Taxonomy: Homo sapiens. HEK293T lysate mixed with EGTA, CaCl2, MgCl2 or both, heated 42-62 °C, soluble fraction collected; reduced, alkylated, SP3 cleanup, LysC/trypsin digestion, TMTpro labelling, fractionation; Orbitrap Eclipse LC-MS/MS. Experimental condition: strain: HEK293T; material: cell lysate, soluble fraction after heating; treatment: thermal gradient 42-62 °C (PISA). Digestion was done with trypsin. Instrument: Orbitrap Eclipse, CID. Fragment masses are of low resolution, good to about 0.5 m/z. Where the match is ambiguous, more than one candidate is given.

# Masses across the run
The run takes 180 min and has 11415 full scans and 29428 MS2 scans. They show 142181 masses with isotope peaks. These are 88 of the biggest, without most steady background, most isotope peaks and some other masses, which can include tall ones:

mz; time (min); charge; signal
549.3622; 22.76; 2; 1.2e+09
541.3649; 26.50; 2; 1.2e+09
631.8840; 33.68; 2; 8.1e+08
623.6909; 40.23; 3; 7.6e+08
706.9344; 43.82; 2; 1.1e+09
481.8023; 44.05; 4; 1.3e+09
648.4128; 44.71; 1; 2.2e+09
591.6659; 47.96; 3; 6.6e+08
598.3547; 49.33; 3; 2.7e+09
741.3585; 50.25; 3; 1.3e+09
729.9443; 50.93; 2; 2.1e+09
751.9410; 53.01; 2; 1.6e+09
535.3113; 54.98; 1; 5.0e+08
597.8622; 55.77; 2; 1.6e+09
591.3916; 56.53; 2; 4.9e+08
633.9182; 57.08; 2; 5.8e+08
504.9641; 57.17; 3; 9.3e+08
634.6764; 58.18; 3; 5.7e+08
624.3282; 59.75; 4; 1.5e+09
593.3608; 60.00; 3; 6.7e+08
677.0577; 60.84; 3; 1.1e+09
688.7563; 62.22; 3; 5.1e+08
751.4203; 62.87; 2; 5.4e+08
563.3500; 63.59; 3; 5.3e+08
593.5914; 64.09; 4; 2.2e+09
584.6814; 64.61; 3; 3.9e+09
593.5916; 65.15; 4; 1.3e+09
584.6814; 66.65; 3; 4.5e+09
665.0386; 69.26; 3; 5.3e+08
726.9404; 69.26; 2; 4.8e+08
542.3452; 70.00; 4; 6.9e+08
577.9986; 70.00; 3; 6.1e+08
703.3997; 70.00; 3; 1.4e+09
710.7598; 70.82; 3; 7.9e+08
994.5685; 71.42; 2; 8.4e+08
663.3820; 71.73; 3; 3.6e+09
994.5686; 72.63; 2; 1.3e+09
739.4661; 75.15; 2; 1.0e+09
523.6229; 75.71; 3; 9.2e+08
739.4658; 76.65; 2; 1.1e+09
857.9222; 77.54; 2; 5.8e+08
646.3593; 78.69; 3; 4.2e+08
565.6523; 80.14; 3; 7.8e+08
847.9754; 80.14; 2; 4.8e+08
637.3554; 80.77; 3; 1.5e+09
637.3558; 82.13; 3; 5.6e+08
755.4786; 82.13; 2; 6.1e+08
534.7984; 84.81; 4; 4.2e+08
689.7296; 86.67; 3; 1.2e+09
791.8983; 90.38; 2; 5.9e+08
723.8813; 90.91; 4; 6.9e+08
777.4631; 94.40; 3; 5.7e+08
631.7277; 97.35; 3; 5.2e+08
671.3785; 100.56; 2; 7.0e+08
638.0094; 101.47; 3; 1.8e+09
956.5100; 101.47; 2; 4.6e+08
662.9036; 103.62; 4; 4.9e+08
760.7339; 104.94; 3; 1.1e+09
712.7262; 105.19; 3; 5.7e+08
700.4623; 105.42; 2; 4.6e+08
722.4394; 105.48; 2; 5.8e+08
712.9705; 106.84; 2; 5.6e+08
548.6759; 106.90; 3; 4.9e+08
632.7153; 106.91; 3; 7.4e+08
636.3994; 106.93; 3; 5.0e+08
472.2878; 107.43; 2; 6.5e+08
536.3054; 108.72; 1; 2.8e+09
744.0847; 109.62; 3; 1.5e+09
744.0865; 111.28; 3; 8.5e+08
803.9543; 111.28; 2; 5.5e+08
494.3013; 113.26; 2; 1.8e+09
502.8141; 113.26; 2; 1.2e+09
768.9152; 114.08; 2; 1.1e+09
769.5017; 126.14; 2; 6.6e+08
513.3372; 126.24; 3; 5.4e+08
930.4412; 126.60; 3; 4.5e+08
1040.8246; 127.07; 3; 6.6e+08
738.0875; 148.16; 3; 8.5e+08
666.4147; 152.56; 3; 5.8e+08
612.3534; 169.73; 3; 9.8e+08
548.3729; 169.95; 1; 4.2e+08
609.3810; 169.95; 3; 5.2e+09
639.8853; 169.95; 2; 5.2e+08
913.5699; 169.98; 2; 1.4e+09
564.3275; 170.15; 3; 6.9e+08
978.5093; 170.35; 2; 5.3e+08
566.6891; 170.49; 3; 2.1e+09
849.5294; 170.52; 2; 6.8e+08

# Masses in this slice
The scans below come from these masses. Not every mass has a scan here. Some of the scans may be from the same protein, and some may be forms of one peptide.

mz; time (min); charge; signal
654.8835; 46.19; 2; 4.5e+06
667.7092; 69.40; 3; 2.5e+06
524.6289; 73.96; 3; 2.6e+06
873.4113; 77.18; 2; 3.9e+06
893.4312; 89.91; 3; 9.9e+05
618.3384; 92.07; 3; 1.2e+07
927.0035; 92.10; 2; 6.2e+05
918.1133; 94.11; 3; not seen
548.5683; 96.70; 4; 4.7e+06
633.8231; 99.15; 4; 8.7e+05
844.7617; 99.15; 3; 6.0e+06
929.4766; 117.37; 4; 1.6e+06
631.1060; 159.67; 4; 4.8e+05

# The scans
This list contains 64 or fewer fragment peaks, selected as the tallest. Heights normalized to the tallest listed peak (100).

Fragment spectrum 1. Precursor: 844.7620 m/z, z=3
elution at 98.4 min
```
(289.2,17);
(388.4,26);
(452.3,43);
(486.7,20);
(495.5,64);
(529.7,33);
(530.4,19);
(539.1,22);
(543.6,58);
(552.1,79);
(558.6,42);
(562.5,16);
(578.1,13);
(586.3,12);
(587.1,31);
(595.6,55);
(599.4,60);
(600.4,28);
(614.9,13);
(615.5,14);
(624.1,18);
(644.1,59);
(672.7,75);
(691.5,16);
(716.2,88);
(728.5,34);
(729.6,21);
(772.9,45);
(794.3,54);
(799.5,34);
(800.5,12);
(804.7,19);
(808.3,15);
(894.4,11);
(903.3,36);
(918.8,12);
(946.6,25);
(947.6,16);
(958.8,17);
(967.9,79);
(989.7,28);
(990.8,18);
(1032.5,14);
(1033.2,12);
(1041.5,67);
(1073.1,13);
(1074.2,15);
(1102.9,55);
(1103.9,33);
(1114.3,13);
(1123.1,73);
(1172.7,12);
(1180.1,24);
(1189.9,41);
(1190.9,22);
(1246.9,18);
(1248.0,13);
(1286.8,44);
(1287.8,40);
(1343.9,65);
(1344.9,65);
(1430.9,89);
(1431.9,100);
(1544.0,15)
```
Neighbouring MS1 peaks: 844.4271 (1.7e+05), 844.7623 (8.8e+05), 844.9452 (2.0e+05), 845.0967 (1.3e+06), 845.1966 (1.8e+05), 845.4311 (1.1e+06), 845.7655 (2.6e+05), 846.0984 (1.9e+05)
What each peak is:
mz,ion
289.2,y2 +NR
452.3,y3 +Y
599.4,y4 +F
728.5,y5 +E
799.5,y6 +A
946.6,y7 +F
1286.8,y10 +PNE
644.1,y10++
1430.9,y12 +SG
716.2,y12++
1544.0,y13 +I
808.3,y14++ +A
562.5,b2 +K[TMTpro]E
691.5,b3 +E
804.7,b4 +L
918.8,b5 +N
989.7,b6 +A
495.5,b6++
1102.9,b7 +I
552.1,b7++
1189.9,b8 +S
1246.9,b9 +G
624.1,b9++
794.3,b12++ +PNE
903.3,b14++ +FA
967.9,b15++ +E
1041.5,b16++ +F
894.4,b14-H2O++
958.8,b15-H2O++
595.6,y9++ or b8++
672.7,y11++ or b10++
1172.7,y9-NH3 or b8-NH3
1343.9,y11 or b10
600.4,y4 isotope
800.5,y6 isotope
947.6,y7 isotope
990.8,b6 isotope
1103.9,b7 isotope
1190.9,b8 isotope
1248.0,b9 isotope
1287.8,y10 isotope
Assignment: K[TMTpro]EELNAISGPNEFAEFYNR (95%)

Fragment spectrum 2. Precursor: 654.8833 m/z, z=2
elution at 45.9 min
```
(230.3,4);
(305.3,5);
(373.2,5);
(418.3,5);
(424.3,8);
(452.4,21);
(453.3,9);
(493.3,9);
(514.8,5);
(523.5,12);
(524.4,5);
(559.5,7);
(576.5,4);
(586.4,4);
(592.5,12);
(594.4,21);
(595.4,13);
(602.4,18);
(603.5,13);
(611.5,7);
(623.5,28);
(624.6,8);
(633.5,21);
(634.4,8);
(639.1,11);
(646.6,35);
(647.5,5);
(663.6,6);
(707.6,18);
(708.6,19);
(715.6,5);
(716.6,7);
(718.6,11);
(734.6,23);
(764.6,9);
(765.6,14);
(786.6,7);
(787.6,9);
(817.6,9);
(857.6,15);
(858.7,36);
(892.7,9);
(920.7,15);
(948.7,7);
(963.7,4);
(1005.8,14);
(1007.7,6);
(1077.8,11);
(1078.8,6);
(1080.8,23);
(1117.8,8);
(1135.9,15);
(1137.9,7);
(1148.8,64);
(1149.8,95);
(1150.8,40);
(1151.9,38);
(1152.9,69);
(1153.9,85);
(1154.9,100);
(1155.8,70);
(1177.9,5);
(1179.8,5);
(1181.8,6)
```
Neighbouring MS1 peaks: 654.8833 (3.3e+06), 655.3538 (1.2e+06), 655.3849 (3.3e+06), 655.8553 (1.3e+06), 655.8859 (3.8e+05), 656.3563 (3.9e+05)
What each peak is:
mz,ion
602.4,y6
715.6,y7 +I
786.6,y8 +A
857.6,y9 +A
452.4,b1 +[TMTpro]-F
523.5,b2 +A
594.4,b3 +A
707.6,b4 +I
764.6,b5 +G
576.5,b3-H2O
424.3,a1
453.3,b1 isotope
524.4,b2 isotope
Assignment: [TMTpro]-FAAIGPTTAR (90%)

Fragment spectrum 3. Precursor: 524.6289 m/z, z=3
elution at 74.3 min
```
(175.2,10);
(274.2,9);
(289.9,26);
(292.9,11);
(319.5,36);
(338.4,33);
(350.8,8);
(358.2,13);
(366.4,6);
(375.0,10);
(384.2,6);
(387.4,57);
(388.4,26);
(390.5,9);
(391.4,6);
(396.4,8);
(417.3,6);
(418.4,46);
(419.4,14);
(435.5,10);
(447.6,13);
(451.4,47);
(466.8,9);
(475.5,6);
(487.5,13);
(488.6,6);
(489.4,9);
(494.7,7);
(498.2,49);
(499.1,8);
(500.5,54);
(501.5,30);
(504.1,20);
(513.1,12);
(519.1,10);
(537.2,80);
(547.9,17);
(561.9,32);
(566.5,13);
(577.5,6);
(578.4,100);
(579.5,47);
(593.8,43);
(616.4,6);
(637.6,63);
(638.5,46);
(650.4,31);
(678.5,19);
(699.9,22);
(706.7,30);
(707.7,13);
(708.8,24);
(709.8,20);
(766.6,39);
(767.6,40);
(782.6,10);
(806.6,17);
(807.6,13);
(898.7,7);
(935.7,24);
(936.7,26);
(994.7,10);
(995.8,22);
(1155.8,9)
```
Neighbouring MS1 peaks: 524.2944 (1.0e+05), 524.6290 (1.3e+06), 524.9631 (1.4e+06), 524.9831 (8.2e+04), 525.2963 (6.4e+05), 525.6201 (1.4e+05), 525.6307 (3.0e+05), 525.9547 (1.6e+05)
What each peak is:
mz,ion
175.2,y1 +R
274.2,y2 +V
387.4,y3 +L
500.5,y4 +I
637.6,y5 +H
319.5,y5++
766.6,y6 +E
384.2,y6++
994.7,y8 +PM
498.2,y8++
418.4,b1 +[TMTpro]-I
578.4,b2 +C[Carbamidomethyl]
289.9,b2++
806.6,b4 +PM
935.7,b5 +E
537.2,b6++ +H
593.8,b7++ +I
375.0,y6-H2O++
390.5,a1
419.4,b1 isotope
579.5,b2 isotope
Assignment: [TMTpro]-IC[Carbamidomethyl]PMEHILVR (99%)

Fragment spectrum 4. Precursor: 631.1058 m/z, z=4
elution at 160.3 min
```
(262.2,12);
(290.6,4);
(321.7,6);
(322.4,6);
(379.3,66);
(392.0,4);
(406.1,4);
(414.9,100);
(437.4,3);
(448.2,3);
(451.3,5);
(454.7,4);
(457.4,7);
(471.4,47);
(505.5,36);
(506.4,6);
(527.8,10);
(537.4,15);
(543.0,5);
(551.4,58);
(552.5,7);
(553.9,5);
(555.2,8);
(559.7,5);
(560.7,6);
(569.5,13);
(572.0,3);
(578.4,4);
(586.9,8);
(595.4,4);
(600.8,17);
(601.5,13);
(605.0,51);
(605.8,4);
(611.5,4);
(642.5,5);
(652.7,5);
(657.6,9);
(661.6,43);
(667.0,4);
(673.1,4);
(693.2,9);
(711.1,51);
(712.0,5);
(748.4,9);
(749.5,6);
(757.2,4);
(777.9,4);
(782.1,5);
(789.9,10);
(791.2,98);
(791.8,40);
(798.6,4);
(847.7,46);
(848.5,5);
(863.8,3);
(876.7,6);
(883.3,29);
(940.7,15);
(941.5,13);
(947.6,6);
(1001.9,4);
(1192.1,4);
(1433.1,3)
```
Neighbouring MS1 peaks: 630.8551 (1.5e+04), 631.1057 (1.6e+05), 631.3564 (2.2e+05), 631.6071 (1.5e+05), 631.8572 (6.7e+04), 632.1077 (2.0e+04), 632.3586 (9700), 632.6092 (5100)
What each peak is:
mz,ion
262.2,y2 +SR
569.5,y7++
605.0,y8++ +A
661.6,y9++ +L
711.1,y10++ +V
791.2,y11++ +C[Carbamidomethyl]
527.8,y11+++
847.7,y12++ +L
883.3,y13++ +A
940.7,y14++ +D
642.5,b3 +[TMTpro]-SLH
321.7,b3++
379.3,b4++ +D
414.9,b5++ +A
471.4,b6++ +L
551.4,b7++ +C[Carbamidomethyl]
600.8,b8++ +V
657.6,b9++ +L
693.2,b10++ +A
757.2,b11++ +Q
505.5,b2 or y6++
Assignment: [TMTpro]-SLHDALC[Carbamidomethyl]VLAQTVK[TMTpro]DSR (99%)

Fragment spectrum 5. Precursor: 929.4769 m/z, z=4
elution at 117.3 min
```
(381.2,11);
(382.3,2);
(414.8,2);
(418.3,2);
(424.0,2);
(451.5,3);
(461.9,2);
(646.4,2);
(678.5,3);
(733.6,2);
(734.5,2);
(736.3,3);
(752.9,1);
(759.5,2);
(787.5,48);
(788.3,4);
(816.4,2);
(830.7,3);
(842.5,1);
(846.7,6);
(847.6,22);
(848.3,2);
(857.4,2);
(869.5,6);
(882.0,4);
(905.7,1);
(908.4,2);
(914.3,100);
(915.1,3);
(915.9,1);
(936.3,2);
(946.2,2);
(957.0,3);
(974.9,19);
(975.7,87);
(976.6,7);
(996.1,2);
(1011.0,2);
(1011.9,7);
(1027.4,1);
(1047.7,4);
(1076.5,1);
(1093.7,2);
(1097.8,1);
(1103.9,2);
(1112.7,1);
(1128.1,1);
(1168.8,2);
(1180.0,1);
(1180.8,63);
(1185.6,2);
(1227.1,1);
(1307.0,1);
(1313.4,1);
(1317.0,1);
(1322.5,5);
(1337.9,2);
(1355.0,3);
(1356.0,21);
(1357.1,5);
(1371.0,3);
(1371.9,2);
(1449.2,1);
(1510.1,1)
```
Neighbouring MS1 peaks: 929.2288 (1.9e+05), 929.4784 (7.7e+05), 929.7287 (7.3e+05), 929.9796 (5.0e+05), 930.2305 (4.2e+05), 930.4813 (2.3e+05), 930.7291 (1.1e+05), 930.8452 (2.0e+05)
What each peak is:
mz,ion
451.5,y1 +K[TMTpro]
736.3,y17+++
1180.8,y19++ +PG
787.5,y19+++
830.7,y20+++ +E
1322.5,y22++ +PG
882.0,y22+++
1371.0,y23++ +P
914.3,y23+++
733.6,b4
846.7,b5 +L
975.7,b6 +E
1356.0,b10
678.5,b10++
976.6,b6 isotope
1357.1,b10 isotope
Assignment: [TMTpro]-LLDSLEPPGEPGPSTNIPEN[Deamidated]DTVDGREEK[TMTpro] (75%); alternatively [TMTpro]-LLDSLEPPGEPGPSTN[Deamidated]IPENDTVDGREEK[TMTpro] (5%); alternatively something else (20%)

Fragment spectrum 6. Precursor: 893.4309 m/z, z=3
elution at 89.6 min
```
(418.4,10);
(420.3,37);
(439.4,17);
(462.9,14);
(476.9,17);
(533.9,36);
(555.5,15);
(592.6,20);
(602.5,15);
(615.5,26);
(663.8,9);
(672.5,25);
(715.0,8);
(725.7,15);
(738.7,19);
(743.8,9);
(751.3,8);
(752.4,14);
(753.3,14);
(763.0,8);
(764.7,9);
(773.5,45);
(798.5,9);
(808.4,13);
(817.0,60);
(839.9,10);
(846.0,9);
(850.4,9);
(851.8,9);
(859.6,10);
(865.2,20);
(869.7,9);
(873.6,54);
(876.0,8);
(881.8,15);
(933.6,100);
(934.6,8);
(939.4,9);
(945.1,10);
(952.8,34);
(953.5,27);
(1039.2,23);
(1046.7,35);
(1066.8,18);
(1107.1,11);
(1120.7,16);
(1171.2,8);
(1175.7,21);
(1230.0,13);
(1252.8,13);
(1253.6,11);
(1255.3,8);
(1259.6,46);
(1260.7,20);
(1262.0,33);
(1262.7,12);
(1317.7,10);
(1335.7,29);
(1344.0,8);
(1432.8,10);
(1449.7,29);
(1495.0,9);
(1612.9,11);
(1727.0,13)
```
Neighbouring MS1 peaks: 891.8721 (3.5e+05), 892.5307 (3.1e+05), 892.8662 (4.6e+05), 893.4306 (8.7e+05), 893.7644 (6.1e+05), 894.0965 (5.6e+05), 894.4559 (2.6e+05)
What each peak is:
mz,ion
439.4,y3 +TYR
602.5,y4 +Y
773.5,y6 +GN
933.6,y7 +C[Carbamidomethyl]
1046.7,y8 +I
1175.7,y9 +E
1335.7,y10 +C[Carbamidomethyl]
1449.7,y11 +N
1612.9,y12 +Y
418.4,b1 +[TMTpro]-L
555.5,b2 +H
420.3,b5++ +GLN
952.8,b6 +I
476.9,b6++
1066.8,b7 +N
533.9,b7++
1230.0,b8 +Y
615.5,b8++
1344.0,b9 +N
672.5,b9++
752.4,b10++ +C[Carbamidomethyl]
817.0,b11++ +E
873.6,b12++ +I
953.5,b13++ +C[Carbamidomethyl]
1039.2,b15++ +GN
1120.7,b16++ +Y
1171.2,b17++ +T
1252.8,b18++ +Y
1317.7,y10-H2O
725.7,b4 or y11++
934.6,y7 isotope
Assignment: [TMTpro]-LHGLNINYNC[Carbamidomethyl]EIC[Carbamidomethyl]GNYTYR (99%)

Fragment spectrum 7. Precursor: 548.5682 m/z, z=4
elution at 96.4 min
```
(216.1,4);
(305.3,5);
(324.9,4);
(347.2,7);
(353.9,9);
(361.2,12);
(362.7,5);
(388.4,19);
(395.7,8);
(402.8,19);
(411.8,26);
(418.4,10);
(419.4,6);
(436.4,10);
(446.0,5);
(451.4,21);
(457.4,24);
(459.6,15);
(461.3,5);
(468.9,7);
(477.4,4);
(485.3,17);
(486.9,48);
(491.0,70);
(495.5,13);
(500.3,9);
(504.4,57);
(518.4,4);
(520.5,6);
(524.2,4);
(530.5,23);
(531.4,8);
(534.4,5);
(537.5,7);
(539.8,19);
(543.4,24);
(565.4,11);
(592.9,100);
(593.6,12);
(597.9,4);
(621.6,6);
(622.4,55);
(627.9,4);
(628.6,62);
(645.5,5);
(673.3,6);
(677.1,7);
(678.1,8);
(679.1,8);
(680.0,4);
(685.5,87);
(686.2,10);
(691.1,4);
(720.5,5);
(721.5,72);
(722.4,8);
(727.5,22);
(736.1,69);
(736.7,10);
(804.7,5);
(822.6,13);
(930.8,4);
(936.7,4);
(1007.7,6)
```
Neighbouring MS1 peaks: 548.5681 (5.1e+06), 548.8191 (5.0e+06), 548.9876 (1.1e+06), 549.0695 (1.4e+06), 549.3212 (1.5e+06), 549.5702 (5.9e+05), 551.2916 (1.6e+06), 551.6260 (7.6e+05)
What each peak is:
mz,ion
353.9,y3++ +VK[TMTpro]R
418.4,y4++ +E
486.9,y5++ +H
592.9,y7++ +VL
628.6,y8++ +A
685.5,y9++ +N
457.4,y9+++
736.1,y10++ +T
491.0,y10+++
436.4,b1 +[TMTpro]-M
565.4,b2 +E
622.4,b3 +G
721.5,b4 +V
822.6,b5 +T
936.7,b6 +N
1007.7,b7 +A
504.4,b7++
679.1,b10++ +VLH
495.5,b7-H2O++
543.4,y12+++ or y6++
722.4,b4 isotope
Assignment: [TMTpro]-MEGVTNAVLHEVK[TMTpro]R (99%)

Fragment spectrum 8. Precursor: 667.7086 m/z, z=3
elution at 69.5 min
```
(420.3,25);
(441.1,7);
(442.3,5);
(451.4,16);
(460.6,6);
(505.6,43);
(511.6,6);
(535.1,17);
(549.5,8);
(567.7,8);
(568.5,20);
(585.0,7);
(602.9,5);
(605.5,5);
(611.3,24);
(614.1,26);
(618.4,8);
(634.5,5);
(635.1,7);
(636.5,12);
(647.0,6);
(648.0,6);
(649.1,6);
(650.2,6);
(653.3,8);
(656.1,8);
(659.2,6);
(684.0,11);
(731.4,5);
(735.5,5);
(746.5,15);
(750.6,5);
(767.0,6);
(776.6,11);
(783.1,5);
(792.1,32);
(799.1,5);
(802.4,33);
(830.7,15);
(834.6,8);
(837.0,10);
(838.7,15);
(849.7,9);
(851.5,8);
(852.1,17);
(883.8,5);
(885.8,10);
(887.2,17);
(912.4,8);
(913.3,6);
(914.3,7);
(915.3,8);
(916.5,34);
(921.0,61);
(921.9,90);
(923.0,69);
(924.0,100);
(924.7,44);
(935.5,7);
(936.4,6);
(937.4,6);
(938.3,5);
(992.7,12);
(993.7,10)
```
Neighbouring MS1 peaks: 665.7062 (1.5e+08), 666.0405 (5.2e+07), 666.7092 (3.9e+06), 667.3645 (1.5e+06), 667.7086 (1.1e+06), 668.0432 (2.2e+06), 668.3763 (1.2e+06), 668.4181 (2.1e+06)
What each peak is:
mz,ion
505.6,y5++
618.4,b3 +[TMTpro]-TVL
746.5,b4 +Q
992.7,b6 +MD
914.3,b10++
Assignment: [TMTpro]-TVLQMDELK[TMTpro]C[Carbamidomethyl]R (90%)

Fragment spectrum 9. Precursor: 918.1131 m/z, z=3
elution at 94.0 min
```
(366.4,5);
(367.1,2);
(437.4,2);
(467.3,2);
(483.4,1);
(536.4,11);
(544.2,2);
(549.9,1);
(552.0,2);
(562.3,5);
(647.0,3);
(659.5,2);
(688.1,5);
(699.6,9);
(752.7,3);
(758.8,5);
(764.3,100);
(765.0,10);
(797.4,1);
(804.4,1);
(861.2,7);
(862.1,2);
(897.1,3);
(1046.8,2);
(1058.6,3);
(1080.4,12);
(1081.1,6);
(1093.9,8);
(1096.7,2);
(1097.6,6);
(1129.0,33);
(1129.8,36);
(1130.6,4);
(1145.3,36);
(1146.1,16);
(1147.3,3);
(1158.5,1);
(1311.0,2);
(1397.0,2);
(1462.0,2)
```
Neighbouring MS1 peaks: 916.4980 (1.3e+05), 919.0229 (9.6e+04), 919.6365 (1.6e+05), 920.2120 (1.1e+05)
What each peak is: no ion series assigned
Assignment: no reliable match

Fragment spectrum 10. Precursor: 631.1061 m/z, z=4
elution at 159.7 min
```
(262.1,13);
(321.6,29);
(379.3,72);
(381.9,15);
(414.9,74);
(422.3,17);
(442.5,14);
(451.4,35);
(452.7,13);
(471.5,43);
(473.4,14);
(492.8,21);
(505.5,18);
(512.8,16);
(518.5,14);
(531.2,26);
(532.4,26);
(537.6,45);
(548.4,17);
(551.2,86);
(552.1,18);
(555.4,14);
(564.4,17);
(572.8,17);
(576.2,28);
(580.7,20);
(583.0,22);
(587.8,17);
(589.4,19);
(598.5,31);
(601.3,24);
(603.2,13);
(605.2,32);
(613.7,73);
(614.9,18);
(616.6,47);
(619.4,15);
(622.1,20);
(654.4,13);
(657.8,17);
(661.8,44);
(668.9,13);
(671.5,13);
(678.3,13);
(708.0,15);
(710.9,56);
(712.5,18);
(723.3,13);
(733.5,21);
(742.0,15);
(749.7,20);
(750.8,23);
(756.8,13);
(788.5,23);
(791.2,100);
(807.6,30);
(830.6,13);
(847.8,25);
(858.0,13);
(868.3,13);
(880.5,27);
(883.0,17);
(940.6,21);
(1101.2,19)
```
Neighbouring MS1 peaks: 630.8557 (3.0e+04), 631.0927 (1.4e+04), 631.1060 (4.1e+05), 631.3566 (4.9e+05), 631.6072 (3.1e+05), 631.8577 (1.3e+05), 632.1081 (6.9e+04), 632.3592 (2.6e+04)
The same precursor as scan 4. Shared peaks include that scan's b7++, b11++, y2, y8++, y9++, y11++, y13++ and y14++.
What each peak is:
mz,ion
262.1,y2 +SR
605.2,y8++
661.8,y9++ +L
791.2,y11++ +C[Carbamidomethyl]V
883.0,y13++ +AL
940.6,y14++ +D
379.3,b4++
414.9,b5++ +A
471.5,b6++ +L
551.2,b7++ +C[Carbamidomethyl]
756.8,b11++
807.6,b12++ +T
505.5,b2 or y6++
710.9,y10++ or y16+++
Assignment: [TMTpro]-SLHDALC[Carbamidomethyl]VLAQTVK[TMTpro]DSR (99%)

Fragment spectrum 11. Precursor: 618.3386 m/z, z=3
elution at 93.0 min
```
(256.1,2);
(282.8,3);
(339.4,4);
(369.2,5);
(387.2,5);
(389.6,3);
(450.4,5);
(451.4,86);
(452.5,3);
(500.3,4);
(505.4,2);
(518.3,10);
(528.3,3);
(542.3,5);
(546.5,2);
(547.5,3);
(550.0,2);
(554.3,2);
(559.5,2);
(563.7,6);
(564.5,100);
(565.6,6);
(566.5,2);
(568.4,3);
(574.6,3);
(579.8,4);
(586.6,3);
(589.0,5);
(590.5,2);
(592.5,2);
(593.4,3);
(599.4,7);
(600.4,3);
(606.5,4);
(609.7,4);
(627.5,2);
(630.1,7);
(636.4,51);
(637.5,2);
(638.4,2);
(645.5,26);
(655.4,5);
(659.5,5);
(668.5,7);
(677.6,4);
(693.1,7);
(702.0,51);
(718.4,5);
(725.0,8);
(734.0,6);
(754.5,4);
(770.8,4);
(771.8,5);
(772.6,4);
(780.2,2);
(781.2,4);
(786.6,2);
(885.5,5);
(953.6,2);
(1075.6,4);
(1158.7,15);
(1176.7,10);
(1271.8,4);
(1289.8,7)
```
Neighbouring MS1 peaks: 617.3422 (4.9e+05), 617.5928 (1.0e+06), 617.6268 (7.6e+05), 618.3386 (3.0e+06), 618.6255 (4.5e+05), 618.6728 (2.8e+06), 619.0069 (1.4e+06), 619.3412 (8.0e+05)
What each peak is:
mz,ion
451.4,y1 +K[TMTpro]
564.5,y2 +L
282.8,y2++
677.6,y3 +I
339.4,y3++
568.4,y8++
668.5,y10++ +VT
734.0,y11++ +M
387.2,b4
518.3,b5 +M
718.4,b7 +VT
1075.6,b11
1176.7,b12 +T
589.0,b12++
1289.8,b13 +I
645.5,b13++
702.0,b14++ +L
546.5,y2-H2O
547.5,y2-NH3
725.0,y11-H2O++
256.1,b3-H2O
369.2,b4-H2O
599.4,b6-H2O
1158.7,b12-H2O
636.4,b13-H2O++
452.5,y1 isotope
565.6,y2 isotope
600.4,b6-H2O isotope
Assignment: DASLMVTNDGATILK[TMTpro] (99%)

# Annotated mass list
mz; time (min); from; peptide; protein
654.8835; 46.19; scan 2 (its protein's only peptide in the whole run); [TMTpro]-FAAIGPTTAR; Mgu (rests on one peptide)
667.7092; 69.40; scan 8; [TMTpro]-TVLQMDELK[TMTpro]C[Carbamidomethyl]R; MTREX
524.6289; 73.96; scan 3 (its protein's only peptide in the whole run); [TMTpro]-IC[Carbamidomethyl]PMEHILVR; NCAPG2 (rests on one peptide)
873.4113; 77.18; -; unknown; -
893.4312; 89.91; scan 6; [TMTpro]-LHGLNINYNC[Carbamidomethyl]EIC[Carbamidomethyl]GNYTYR; SF3A3
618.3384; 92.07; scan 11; DASLMVTNDGATILK[TMTpro]; CCT2
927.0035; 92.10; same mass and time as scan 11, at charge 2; DASLMVTNDGATILK[TMTpro]; CCT2
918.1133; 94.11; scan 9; unknown; -
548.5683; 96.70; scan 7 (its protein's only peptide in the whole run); [TMTpro]-MEGVTNAVLHEVK[TMTpro]R; FTO (rests on one peptide)
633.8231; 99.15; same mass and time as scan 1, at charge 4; K[TMTpro]EELNAISGPNEFAEFYNR; SF3A3
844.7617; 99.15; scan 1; K[TMTpro]EELNAISGPNEFAEFYNR; SF3A3
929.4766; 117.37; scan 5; [TMTpro]-LLDSLEPPGEPGPSTNIPEN[Deamidated]DTVDGREEK[TMTpro] (uncertain); TFG, if the peptide is right
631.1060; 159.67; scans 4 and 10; [TMTpro]-SLHDALC[Carbamidomethyl]VLAQTVK[TMTpro]DSR; CCT2

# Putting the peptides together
- Scans 1 and 6: 2 peptides of Splicing factor 3A subunit 3 (SF3A3, Q12874). These scans cover residues 69-87 and 399-417 of its 501 residues.
- Scans 4, 10 and 11: 2 peptides of T-complex protein 1 subunit beta (CCT2, P78371). These scans cover residues 58-72 and 389-405 of its 535 residues.